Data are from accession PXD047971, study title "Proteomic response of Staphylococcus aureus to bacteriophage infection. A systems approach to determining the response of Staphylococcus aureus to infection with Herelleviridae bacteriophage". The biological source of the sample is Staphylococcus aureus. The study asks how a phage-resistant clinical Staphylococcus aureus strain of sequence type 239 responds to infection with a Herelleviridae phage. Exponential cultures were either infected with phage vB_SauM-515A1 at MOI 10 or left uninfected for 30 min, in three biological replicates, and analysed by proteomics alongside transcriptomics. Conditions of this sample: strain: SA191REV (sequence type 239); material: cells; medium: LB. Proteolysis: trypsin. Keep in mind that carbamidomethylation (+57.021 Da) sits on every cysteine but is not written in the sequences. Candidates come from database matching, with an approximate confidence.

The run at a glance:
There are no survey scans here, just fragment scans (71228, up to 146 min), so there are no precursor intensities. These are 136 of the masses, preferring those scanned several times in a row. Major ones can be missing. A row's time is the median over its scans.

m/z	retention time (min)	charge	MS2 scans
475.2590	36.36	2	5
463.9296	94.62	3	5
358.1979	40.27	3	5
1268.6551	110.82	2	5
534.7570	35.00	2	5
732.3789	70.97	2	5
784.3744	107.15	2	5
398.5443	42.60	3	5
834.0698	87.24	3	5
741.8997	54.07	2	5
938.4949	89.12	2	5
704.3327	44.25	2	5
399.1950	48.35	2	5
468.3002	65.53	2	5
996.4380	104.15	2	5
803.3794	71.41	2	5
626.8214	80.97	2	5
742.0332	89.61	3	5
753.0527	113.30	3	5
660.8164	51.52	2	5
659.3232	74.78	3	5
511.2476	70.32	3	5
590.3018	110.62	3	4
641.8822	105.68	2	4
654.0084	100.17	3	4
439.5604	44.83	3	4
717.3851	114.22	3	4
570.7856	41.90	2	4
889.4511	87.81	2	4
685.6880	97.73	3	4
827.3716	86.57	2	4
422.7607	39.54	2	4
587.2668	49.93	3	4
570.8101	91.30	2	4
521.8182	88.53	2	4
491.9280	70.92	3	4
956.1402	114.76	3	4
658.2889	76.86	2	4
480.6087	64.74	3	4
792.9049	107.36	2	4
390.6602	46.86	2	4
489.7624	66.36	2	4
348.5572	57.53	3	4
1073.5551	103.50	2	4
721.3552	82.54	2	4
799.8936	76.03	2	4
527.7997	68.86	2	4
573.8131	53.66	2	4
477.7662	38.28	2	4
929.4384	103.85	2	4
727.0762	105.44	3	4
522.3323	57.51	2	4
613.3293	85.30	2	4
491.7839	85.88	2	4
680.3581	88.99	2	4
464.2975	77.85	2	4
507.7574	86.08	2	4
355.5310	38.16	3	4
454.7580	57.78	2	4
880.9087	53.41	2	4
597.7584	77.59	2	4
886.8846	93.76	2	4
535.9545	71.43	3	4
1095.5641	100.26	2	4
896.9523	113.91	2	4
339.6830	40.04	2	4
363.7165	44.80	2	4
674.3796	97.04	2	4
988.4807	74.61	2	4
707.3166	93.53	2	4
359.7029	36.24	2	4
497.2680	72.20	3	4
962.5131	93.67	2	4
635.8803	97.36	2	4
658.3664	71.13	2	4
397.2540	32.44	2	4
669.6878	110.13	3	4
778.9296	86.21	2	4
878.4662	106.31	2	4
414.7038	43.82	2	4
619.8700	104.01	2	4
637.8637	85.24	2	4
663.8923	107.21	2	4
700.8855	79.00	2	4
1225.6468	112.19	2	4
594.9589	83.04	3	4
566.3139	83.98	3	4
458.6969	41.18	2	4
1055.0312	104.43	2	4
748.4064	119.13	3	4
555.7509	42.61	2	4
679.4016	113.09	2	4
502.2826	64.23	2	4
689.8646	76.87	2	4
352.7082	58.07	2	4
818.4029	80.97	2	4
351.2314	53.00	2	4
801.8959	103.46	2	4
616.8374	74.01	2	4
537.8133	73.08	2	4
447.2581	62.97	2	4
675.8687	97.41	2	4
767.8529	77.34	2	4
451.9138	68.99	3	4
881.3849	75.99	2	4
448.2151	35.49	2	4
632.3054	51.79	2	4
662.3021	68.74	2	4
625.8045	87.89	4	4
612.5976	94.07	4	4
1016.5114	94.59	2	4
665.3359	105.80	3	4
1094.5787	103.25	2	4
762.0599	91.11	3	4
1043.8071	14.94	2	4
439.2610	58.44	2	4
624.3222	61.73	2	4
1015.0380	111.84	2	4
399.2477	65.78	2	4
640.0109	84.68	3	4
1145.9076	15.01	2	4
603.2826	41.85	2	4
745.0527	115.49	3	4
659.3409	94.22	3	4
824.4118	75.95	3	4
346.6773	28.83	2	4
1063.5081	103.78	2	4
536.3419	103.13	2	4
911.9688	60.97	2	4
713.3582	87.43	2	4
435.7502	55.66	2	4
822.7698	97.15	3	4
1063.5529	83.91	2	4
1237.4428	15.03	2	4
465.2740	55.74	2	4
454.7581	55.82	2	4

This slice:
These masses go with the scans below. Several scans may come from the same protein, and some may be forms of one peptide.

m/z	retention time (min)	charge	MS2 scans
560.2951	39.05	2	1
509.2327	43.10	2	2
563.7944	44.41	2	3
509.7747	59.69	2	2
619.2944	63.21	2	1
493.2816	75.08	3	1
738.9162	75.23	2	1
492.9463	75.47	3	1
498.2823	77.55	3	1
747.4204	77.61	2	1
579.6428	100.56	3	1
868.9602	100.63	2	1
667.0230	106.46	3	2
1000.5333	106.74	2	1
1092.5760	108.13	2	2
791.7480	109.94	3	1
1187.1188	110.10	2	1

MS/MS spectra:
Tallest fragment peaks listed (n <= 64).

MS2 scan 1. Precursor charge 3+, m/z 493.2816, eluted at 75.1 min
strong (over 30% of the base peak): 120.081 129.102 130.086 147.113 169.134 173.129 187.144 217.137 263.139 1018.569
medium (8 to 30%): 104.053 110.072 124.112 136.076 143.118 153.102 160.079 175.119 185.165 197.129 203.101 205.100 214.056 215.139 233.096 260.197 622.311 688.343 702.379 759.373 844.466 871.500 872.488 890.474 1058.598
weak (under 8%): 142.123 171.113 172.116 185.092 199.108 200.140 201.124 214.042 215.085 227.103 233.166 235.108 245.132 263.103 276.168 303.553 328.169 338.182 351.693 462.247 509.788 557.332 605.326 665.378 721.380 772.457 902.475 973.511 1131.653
Interpretation: IMTIFGTRPEAIK via the M+1 peak [99%]
Protein: UDP-N-acetylglucosamine 2-epimerase (non-hydrolyzing) (CV021_10165, A0A7Z1SC66)
Marked peaks: 147.113 [y1], 260.197 [y2], 557.332 [y5], 871.500 [y8], 1018.569 [y9], 509.788 [y9++], 1131.653 [y10], 245.132 [b2], 129.102 [y1-H2O], 130.086 [y1-NH3], 328.169 [b3-H2O], 217.137 [a2], 462.247 [int(FGTR)], 104.053 [Imm-M], 120.081 [Imm-F]

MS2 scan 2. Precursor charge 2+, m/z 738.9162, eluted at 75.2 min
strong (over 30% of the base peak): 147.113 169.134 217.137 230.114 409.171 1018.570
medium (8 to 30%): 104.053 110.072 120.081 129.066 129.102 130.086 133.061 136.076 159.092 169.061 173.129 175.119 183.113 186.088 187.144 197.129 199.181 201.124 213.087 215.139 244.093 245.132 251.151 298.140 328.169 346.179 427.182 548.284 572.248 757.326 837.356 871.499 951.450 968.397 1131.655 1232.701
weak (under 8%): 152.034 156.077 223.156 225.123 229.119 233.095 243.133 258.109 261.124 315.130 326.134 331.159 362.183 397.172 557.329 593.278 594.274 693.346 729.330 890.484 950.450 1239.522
Interpretation: IMTIFGTRPEAIK [99%]
Protein: UDP-N-acetylglucosamine 2-epimerase (non-hydrolyzing) (CV021_10165, A0A7Z1SC66)
Marked peaks: 147.113 [y1], 557.329 [y5], 871.499 [y8], 1018.570 [y9], 1131.655 [y10], 1232.701 [y11], 245.132 [b2], 346.179 [b3], 129.102 [y1-H2O], 130.086 [y1-NH3], 328.169 [b3-H2O], 217.137 [a2], 298.140 [int(PEA)], 104.053 [Imm-M], 120.081 [Imm-F]

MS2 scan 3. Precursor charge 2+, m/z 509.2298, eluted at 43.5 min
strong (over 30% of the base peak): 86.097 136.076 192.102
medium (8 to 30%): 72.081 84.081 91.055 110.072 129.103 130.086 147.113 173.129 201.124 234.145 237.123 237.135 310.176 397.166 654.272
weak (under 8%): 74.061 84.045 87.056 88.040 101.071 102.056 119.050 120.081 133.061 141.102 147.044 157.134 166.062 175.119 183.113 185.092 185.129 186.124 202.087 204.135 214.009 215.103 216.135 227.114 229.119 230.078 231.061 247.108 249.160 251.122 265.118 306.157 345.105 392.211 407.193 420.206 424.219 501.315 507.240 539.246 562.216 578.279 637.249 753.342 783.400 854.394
Interpretation: YTVDDNYK [99%]
Protein: UDP-N-acetylglucosamine 2-epimerase (non-hydrolyzing) (CV021_10165, A0A7Z1SC66)
Marked peaks: 147.113 [y1], 310.176 [y2], 424.219 [y3], 539.246 [y4], 654.272 [y5], 753.342 [y6], 854.394 [y7], 265.118 [b2], 129.103 [y1-H2O], 130.086 [y1-NH3], 407.193 [y3-NH3], 637.249 [y5-NH3], 247.108 [b2-H2O], 237.123 [a2], 345.105 [int(DDN)], 72.081 [Imm-V], 74.061 [Imm-T], 84.081 [Imm-K-NH3], 87.056 [Imm-N], 88.040 [Imm-D], 136.076 [Imm-Y]

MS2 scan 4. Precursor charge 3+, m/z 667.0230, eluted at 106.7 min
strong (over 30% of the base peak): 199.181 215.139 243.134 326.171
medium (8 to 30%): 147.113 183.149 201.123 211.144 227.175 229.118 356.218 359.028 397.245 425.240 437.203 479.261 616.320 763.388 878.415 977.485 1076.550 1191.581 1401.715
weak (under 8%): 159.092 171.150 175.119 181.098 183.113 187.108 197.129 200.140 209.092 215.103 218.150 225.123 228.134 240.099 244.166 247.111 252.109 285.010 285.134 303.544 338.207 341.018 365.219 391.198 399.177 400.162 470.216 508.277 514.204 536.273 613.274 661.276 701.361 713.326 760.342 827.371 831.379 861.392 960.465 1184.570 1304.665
Interpretation: IELIEPLDVVDFHNFAK [99%]
Protein: UDP-N-acetylglucosamine 2-epimerase (non-hydrolyzing) (CV021_10165, A0A7Z1SC66)
Marked peaks: 147.113 [y1], 218.150 [y2], 365.219 [y3], 183.113 [y3++], 479.261 [y4], 616.320 [y5], 763.388 [y6], 878.415 [y7], 977.485 [y8], 1076.550 [y9], 1191.581 [y10], 1304.665 [y11], 1401.715 [y12], 701.361 [y12++], 243.134 [b2], 356.218 [b3], 200.140 [y2-H2O], 201.123 [y2-NH3], 861.392 [y7-NH3], 960.465 [y8-NH3], 225.123 [b2-H2O], 338.207 [b3-H2O], 215.139 [a2], 183.149 [int(PL-CO)], 187.108 [int(DV-CO)], 199.181 [int(LI-CO)], 211.144 [int(PL)], 215.103 [int(DV)], 227.175 [int(LI)], 229.118 [int(LD)], 252.109 [int(HN)], 285.134 [int(FH)], 326.171 [int(PLD)], 399.177 [int(FHN)], 400.162 [int(DFH)], 425.240 [int(PLDV)], 470.216 [int(HNFA)], 514.204 [int(DFHN)]

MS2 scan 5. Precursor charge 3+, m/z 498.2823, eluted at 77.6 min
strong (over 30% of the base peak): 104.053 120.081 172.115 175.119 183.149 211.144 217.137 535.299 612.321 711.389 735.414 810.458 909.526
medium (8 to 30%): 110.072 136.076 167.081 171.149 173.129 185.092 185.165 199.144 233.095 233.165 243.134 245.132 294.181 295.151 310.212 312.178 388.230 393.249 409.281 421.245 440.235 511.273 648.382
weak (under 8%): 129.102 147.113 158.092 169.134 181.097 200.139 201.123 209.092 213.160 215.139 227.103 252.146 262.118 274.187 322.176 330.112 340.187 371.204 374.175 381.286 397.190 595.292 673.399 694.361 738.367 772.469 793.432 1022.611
Interpretation: MLEPIVVVTAQHR [99%]
Protein: UDP-N-acetylglucosamine 2-epimerase (non-hydrolyzing) (CV021_10165, A0A7Z1SC66)
Marked peaks: 175.119 [y1], 312.178 [y2], 440.235 [y3], 511.273 [y4], 612.321 [y5], 711.389 [y6], 810.458 [y7], 909.526 [y8], 1022.611 [y9], 245.132 [b2], 374.175 [b3], 158.092 [y1-NH3], 295.151 [y2-NH3], 595.292 [y5-NH3], 694.361 [y6-NH3], 793.432 [y7-NH3], 217.137 [a2], 171.149 [int(VV-CO)], 173.129 [int(VT-CO)], 183.149 [int(PI-CO)], 185.165 [int(IV-CO)], 199.144 [int(VV)], 201.123 [int(VT)], 209.092 [int(EP-H2O)], 211.144 [int(PI)], 213.160 [int(IV)], 215.139 [int(LE-CO)], 227.103 [int(EP)], 243.134 [int(LE)], 310.212 [int(PIV)], 322.176 [int(LEP-H2O)], 340.187 [int(LEP)], 409.281 [int(PIVV)], 104.053 [Imm-M], 110.072 [Imm-H]
Likely interfering peptide: EMSLFNVR, charge 2, m/z 498.25; its peaks: 274.187 [y2], 388.230 [y3], 535.299 [y4], 648.382 [y5], 735.414 [y6]

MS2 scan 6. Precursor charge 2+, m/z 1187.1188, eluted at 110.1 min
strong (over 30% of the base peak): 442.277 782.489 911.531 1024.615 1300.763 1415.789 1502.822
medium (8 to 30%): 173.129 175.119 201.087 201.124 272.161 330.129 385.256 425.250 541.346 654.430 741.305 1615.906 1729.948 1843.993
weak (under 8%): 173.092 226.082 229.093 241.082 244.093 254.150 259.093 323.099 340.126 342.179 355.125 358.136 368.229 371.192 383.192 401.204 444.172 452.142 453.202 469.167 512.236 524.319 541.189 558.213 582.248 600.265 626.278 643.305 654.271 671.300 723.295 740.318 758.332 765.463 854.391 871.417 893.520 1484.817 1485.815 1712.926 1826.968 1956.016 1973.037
Interpretation: SIAEENNLSDLYLEQLVGPLR [99%]
Protein: Iron-sulfur cluster regulator IscR (iscR, A0A2X2K6J6)
Marked peaks: 175.119 [y1], 385.256 [y3], 442.277 [y4], 541.346 [y5], 654.430 [y6], 782.489 [y7], 911.531 [y8], 1024.615 [y9], 1300.763 [y11], 1415.789 [y12], 1502.822 [y13], 1615.906 [y14], 1729.948 [y15], 1843.993 [y16], 1973.037 [y17], 201.124 [b2], 272.161 [b3], 401.204 [b4], 758.332 [b7], 871.417 [b8], 368.229 [y3-NH3], 425.250 [y4-NH3], 524.319 [y5-NH3], 765.463 [y7-NH3], 893.520 [y8-H2O], 1484.817 [y13-H2O], 1712.926 [y15-NH3], 1826.968 [y16-NH3], 1956.016 [y17-NH3], 254.150 [b3-H2O], 383.192 [b4-H2O], 512.236 [b5-H2O], 626.278 [b6-H2O], 740.318 [b7-H2O], 741.305 [b7-NH3], 854.391 [b8-NH3], 173.129 [a2], 173.092 [int(AE-CO)], 201.087 [int(AE)], 226.082 [int(EN-H2O)], 229.093 [int(NN)], 241.082 [int(EE-H2O)], 244.093 [int(EN)], 259.093 [int(EE)], 330.129 [int(AEE)], 340.126 [int(ENN-H2O)], 342.179 [int(NNL)], 358.136 [int(ENN)], 371.192 [int(LEQ)], 444.172 [int(AEEN)], 1485.815 [y13-H2O 13C]

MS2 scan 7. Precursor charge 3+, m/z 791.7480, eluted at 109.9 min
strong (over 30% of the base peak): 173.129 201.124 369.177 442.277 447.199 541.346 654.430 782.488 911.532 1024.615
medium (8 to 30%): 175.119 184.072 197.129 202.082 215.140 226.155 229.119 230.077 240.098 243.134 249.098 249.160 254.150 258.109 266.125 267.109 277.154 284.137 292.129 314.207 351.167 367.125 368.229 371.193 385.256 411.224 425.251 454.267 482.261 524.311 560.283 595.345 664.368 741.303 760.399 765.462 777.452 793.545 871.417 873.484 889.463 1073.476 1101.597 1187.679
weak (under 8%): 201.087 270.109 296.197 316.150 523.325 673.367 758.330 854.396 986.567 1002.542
The same neutral mass as scan 6, in a different charge state and at about the same time. Recurring here: scan 6's y1, y3, y4, y5, y6, y7, y8 and y9.
Interpretation: SIAEENNLSDLYLEQLVGPLR [99%]
Protein: Iron-sulfur cluster regulator IscR (iscR, A0A2X2K6J6)
Marked peaks: 175.119 [y1], 385.256 [y3], 442.277 [y4], 541.346 [y5], 654.430 [y6], 782.488 [y7], 911.532 [y8], 1024.615 [y9], 1187.679 [y10], 201.124 [b2], 758.330 [b7], 871.417 [b8], 1073.476 [b10], 368.229 [y3-NH3], 425.251 [y4-NH3], 765.462 [y7-NH3], 254.150 [b3-H2O], 741.303 [b7-NH3], 854.396 [b8-NH3], 173.129 [a2], 201.087 [int(AE)], 215.140 [int(LE-CO)], 229.119 [int(DL)], 240.098 [int(EQ-H2O)], 243.134 [int(LE)], 249.160 [int(LY-CO)], 258.109 [int(EQ)], 277.154 [int(LY)], 316.150 [int(LSD)], 371.193 [int(LEQ)]

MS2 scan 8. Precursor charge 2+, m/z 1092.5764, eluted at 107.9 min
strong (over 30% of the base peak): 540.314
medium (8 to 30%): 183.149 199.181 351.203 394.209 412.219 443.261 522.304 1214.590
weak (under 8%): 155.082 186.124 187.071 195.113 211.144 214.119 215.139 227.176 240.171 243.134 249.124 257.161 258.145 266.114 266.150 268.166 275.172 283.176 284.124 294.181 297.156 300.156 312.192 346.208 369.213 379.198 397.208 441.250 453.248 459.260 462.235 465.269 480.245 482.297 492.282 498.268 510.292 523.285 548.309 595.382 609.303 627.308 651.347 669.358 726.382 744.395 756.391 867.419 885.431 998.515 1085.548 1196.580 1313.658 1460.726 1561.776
Interpretation: LLEGPITFVESIESEPPAQK [99%]
Protein: Iron-sulfur cluster regulator IscR (iscR, A0A2X2K6J6)
Marked peaks: 275.172 [y2], 346.208 [y3], 443.261 [y4], 540.314 [y5], 669.358 [y6], 756.391 [y7], 885.431 [y8], 998.515 [y9], 1085.548 [y10], 1214.590 [y11], 1313.658 [y12], 1460.726 [y13], 1561.776 [y14], 227.176 [b2], 510.292 [b5], 257.161 [y2-H2O], 258.145 [y2-NH3], 523.285 [y5-NH3], 651.347 [y6-H2O], 867.419 [y8-H2O], 1196.580 [y11-H2O], 492.282 [b5-H2O], 199.181 [a2], 482.297 [a5], 155.082 [int(GP)], 183.149 [int(PI-CO)], 187.071 [int(EG)], 195.113 [int(PP)], 211.144 [int(PI)], 215.139 [int(IT)], 243.134 [int(LE)], 249.124 [int(TF)], 266.114 [int(EGP-H2O)], 266.150 [int(PPA)], 268.166 [int(GPI)], 284.124 [int(EGP)], 294.181 [int(PIT-H2O)], 297.156 [int(PAQ)], 300.156 [int(LEG)], 312.192 [int(PIT)], 369.213 [int(GPIT)], 394.209 [int(PPAQ)], 397.208 [int(LEGP)], 459.260 [int(PITF)]

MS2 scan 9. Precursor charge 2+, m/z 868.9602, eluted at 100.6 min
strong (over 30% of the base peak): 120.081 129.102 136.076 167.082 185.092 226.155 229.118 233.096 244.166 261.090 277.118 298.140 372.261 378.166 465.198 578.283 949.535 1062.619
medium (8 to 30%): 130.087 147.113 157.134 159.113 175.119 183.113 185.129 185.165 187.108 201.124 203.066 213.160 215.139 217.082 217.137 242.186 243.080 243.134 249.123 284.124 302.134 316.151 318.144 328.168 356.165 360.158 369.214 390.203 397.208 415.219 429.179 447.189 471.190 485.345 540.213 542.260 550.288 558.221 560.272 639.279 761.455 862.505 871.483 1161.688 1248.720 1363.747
Interpretation: EMLDSVLSTFEIKPK [99%]
Protein: UDP-N-acetylglucosamine 2-epimerase (non-hydrolyzing) (CV021_10165, A0A7Z1SC66)
Marked peaks: 147.113 [y1], 244.166 [y2], 372.261 [y3], 485.345 [y4], 761.455 [y6], 862.505 [y7], 949.535 [y8], 1062.619 [y9], 1161.688 [y10], 1248.720 [y11], 1363.747 [y12], 261.090 [b2], 129.102 [y1-H2O], 130.087 [y1-NH3], 226.155 [y2-H2O], 243.080 [b2-H2O], 356.165 [b3-H2O], 471.190 [b4-H2O], 558.221 [b5-H2O], 233.096 [a2], 284.124 [int(DSV-H2O)], 298.140 [int(LDS-H2O)], 302.134 [int(DSV)], 316.151 [int(LDS)], 360.158 [int(MLD)], 378.166 [int(TFE)], 390.203 [int(FEI)], 415.219 [int(LDSV)], 447.189 [int(MLDS)], 465.198 [int(STFE)], 120.081 [Imm-F]

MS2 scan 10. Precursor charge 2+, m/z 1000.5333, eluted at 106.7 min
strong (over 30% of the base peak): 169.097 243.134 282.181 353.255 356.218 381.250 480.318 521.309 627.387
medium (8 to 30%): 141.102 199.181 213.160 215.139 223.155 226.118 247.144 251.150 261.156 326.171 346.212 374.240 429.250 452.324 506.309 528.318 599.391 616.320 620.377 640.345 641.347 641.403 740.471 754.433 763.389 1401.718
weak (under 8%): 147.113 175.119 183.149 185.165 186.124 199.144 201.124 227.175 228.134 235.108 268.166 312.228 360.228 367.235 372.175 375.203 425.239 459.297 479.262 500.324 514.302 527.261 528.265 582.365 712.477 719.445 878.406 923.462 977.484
Interpretation: IELIEPLDVVDFHNFAK via the M+1 peak [99%]
Protein: UDP-N-acetylglucosamine 2-epimerase (non-hydrolyzing) (CV021_10165, A0A7Z1SC66)
Marked peaks: 147.113 [y1], 479.262 [y4], 616.320 [y5], 763.389 [y6], 977.484 [y8], 1401.718 [y12], 243.134 [b2], 356.218 [b3], 201.124 [y2-NH3], 215.139 [a2]

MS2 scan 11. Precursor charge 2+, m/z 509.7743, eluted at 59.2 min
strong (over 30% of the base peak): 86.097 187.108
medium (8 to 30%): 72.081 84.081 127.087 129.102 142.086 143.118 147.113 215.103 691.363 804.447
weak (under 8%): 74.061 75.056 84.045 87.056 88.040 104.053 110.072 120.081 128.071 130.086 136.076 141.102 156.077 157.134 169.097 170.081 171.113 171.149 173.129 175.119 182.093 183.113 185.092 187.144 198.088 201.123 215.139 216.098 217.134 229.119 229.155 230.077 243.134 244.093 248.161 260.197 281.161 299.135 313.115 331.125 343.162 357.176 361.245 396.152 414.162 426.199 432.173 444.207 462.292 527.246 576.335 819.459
Interpretation: DVLDNTTLK [99%]
Protein: Iron-sulfur cluster regulator IscR (iscR, A0A2X2K6J6)
Marked peaks: 147.113 [y1], 260.197 [y2], 361.245 [y3], 462.292 [y4], 576.335 [y5], 691.363 [y6], 804.447 [y7], 215.103 [b2], 129.102 [y1-H2O], 130.086 [y1-NH3], 88.040 [a1], 187.108 [a2], 187.144 [int(TL-CO)], 198.088 [int(NT-H2O)], 201.123 [int(LD-CO)], 215.139 [int(TL)], 216.098 [int(NT)], 229.119 [int(LD)], 230.077 [int(DN)], 313.115 [int(DNT-H2O)], 331.125 [int(DNT)], 343.162 [int(LDN)], 432.173 [int(DNTT)], 444.207 [int(LDNT)], 72.081 [Imm-V], 74.061 [Imm-T], 84.081 [Imm-K-NH3], 86.097 [Imm-L/I], 87.056 [Imm-N]

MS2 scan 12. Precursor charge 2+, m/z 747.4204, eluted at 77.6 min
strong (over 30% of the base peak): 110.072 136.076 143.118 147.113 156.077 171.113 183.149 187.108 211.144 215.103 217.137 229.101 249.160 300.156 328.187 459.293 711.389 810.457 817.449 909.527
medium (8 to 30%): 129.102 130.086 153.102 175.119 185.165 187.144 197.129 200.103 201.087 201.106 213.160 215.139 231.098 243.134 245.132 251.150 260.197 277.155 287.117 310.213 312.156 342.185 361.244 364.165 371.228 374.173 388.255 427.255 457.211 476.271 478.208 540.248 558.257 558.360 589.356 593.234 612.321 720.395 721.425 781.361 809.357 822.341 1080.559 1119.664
Interpretation: MLEPIVVVTAQHR via the M+1 peak [99%]
Protein: UDP-N-acetylglucosamine 2-epimerase (non-hydrolyzing) (CV021_10165, A0A7Z1SC66)
Marked peaks: 175.119 [y1], 612.321 [y5], 711.389 [y6], 810.457 [y7], 909.527 [y8], 1119.664 [y10], 245.132 [b2], 374.173 [b3], 217.137 [a2], 110.072 [Imm-H]

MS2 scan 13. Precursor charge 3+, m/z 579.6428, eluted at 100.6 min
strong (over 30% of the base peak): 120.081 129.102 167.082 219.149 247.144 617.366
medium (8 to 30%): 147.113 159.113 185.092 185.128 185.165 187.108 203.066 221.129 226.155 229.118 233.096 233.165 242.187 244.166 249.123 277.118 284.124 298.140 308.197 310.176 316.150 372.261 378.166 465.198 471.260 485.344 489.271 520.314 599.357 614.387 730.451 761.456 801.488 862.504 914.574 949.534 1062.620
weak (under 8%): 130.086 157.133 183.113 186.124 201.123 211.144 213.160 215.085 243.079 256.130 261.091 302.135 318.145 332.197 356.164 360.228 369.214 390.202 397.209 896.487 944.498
Same neutral mass as scan 9, in a different charge state and at about the same time. Shared peaks include that scan's y1, y2, y3, y4, y6, y7, y8 and y9.
Interpretation: EMLDSVLSTFEIKPK [99%]
Protein: UDP-N-acetylglucosamine 2-epimerase (non-hydrolyzing) (CV021_10165, A0A7Z1SC66)
Marked peaks: 147.113 [y1], 244.166 [y2], 372.261 [y3], 485.344 [y4], 614.387 [y5], 761.456 [y6], 862.504 [y7], 949.534 [y8], 1062.620 [y9], 261.091 [b2], 129.102 [y1-H2O], 130.086 [y1-NH3], 226.155 [y2-H2O], 243.079 [b2-H2O], 356.164 [b3-H2O], 233.096 [a2], 284.124 [int(DSV-H2O)], 298.140 [int(LDS-H2O)], 302.135 [int(DSV)], 316.150 [int(LDS)], 378.166 [int(TFE)], 390.202 [int(FEI)], 465.198 [int(STFE)], 120.081 [Imm-F]

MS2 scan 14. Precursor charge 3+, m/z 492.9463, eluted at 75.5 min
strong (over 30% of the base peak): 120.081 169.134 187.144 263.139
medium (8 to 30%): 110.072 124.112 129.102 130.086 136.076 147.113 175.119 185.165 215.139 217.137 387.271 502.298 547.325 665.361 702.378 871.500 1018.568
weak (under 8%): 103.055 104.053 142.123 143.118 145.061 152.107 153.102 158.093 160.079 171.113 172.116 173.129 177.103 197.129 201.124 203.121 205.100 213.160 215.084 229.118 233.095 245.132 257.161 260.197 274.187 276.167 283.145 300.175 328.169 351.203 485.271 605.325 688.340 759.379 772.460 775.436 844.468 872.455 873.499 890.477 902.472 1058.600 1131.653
Same neutral mass as scan 2, in a different charge state and at about the same time. The peaks in common include that scan's b2, y1, y8, y9 and y10.
Interpretation: IMTIFGTRPEAIK [99%]
Protein: UDP-N-acetylglucosamine 2-epimerase (non-hydrolyzing) (CV021_10165, A0A7Z1SC66)
Marked peaks: 147.113 [y1], 260.197 [y2], 871.500 [y8], 1018.568 [y9], 1131.653 [y10], 245.132 [b2], 129.102 [y1-H2O], 130.086 [y1-NH3], 328.169 [b3-H2O], 217.137 [a2], 104.053 [Imm-M], 120.081 [Imm-F]

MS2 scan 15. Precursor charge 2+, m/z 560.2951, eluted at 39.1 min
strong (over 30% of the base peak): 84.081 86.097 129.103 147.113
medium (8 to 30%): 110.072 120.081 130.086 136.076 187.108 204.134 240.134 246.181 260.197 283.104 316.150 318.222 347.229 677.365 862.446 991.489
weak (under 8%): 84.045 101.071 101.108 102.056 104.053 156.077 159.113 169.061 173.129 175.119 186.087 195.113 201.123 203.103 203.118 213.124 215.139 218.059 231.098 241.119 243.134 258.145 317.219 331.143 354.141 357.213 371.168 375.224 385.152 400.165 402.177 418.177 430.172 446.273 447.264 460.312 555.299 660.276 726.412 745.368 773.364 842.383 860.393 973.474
Interpretation: KEGQGCISLK [99%]
Protein: Iron-sulfur cluster regulator IscR (iscR, A0A2X2K6J6)
Marked peaks: 147.113 [y1], 260.197 [y2], 347.229 [y3], 460.312 [y4], 677.365 [y6], 862.446 [y8], 991.489 [y9], 258.145 [b2], 660.276 [b6], 773.364 [b7], 860.393 [b8], 973.474 [b9], 129.103 [y1-H2O], 130.086 [y1-NH3], 240.134 [b2-H2O], 241.119 [b2-NH3], 842.383 [b8-H2O], 101.108 [a1], 745.368 [a7], 331.143 [int(GCI)], 418.177 [int(GCIS)], 84.045 [Imm-E-H2O], 84.081 [Imm-K-NH3], 86.097 [Imm-L/I], 101.071 [Imm-Q], 102.056 [Imm-E]

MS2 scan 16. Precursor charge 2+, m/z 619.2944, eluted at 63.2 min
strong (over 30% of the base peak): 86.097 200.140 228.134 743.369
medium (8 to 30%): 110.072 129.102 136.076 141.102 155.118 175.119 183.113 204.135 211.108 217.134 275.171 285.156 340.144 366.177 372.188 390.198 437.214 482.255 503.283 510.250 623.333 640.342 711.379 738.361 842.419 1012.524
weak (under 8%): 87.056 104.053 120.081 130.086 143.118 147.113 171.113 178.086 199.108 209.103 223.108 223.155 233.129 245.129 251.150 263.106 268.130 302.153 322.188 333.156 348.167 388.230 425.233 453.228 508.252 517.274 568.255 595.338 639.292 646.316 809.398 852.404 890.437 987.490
Interpretation: YSPFPEEVNR [90%]
Protein: UDP-N-acetylglucosamine 2-epimerase (non-hydrolyzing) (CV021_10165, A0A7Z1SC66)
Marked peaks: 175.119 [y1], 388.230 [y3], 517.274 [y4], 646.316 [y5], 743.369 [y6], 372.188 [y6++], 890.437 [y7], 987.490 [y8], 223.108 [a2], 87.056 [Imm-N], 120.081 [Imm-F], 136.076 [Imm-Y]

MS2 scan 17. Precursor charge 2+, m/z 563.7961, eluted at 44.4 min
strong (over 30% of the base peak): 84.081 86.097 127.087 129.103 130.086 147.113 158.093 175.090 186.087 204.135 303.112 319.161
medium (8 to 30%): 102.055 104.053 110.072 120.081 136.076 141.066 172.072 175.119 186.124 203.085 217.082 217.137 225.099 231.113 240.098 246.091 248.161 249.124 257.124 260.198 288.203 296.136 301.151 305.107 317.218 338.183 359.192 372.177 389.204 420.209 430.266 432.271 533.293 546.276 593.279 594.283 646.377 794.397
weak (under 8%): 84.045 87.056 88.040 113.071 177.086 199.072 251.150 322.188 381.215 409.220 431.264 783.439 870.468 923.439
Interpretation: NAASHLLSEGK [99%]
Protein: UDP-N-acetylglucosamine 2-epimerase (non-hydrolyzing) (CV021_10165, A0A7Z1SC66)
Marked peaks: 147.113 [y1], 204.135 [y2], 420.209 [y4], 533.293 [y5], 646.377 [y6], 783.439 [y7], 870.468 [y8], 186.087 [b2], 257.124 [b3], 129.103 [y1-H2O], 130.086 [y1-NH3], 186.124 [y2-H2O], 240.098 [b3-NH3], 87.056 [a1], 158.093 [a2], 296.136 [int(ASH)], 338.183 [int(SHL)], 409.220 [int(ASHL)], 84.045 [Imm-E-H2O], 84.081 [Imm-K-NH3], 86.097 [Imm-L/I], 102.055 [Imm-E], 110.072 [Imm-H]

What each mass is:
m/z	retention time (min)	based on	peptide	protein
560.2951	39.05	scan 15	KEGQGCISLK	iscR
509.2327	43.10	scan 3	YTVDDNYK	UDP-N-acetylglucosamine 2-epimerase (non-hydrolyzing) (A0A7Z1SC66)
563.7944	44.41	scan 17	NAASHLLSEGK	UDP-N-acetylglucosamine 2-epimerase (non-hydrolyzing) (A0A7Z1SC66)
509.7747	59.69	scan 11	DVLDNTTLK	iscR
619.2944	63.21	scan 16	YSPFPEEVNR	UDP-N-acetylglucosamine 2-epimerase (non-hydrolyzing) (A0A7Z1SC66)
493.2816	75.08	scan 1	IMTIFGTRPEAIK via the M+1 peak	UDP-N-acetylglucosamine 2-epimerase (non-hydrolyzing) (A0A7Z1SC66)
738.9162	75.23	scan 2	IMTIFGTRPEAIK	UDP-N-acetylglucosamine 2-epimerase (non-hydrolyzing) (A0A7Z1SC66)
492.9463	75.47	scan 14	IMTIFGTRPEAIK	UDP-N-acetylglucosamine 2-epimerase (non-hydrolyzing) (A0A7Z1SC66)
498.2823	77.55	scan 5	MLEPIVVVTAQHR	UDP-N-acetylglucosamine 2-epimerase (non-hydrolyzing) (A0A7Z1SC66)
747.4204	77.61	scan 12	MLEPIVVVTAQHR via the M+1 peak	UDP-N-acetylglucosamine 2-epimerase (non-hydrolyzing) (A0A7Z1SC66)
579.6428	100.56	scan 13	EMLDSVLSTFEIKPK	UDP-N-acetylglucosamine 2-epimerase (non-hydrolyzing) (A0A7Z1SC66)
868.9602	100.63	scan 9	EMLDSVLSTFEIKPK	UDP-N-acetylglucosamine 2-epimerase (non-hydrolyzing) (A0A7Z1SC66)
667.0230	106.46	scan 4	IELIEPLDVVDFHNFAK	UDP-N-acetylglucosamine 2-epimerase (non-hydrolyzing) (A0A7Z1SC66)
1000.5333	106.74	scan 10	IELIEPLDVVDFHNFAK via the M+1 peak	UDP-N-acetylglucosamine 2-epimerase (non-hydrolyzing) (A0A7Z1SC66)
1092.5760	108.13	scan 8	LLEGPITFVESIESEPPAQK	iscR
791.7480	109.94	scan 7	SIAEENNLSDLYLEQLVGPLR	iscR
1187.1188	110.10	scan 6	SIAEENNLSDLYLEQLVGPLR	iscR

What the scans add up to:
- Scans 1, 2, 3, 4, 5, 9, 10, 12, 13, 14, 16 and 17: 7 peptides of UDP-N-acetylglucosamine 2-epimerase (non-hydrolyzing) (CV021_10165, A0A7Z1SC66). These scans cover residues 4-16, 29-56, 127-136, 152-162, 180-187 and 257-273 of its 375 residues.
- Scans 6, 7, 8, 11 and 15: 4 peptides of Iron-sulfur cluster regulator IscR (iscR, A0A2X2K6J6). These scans cover residues 20-50, 82-101 and 113-121 of its 143 residues.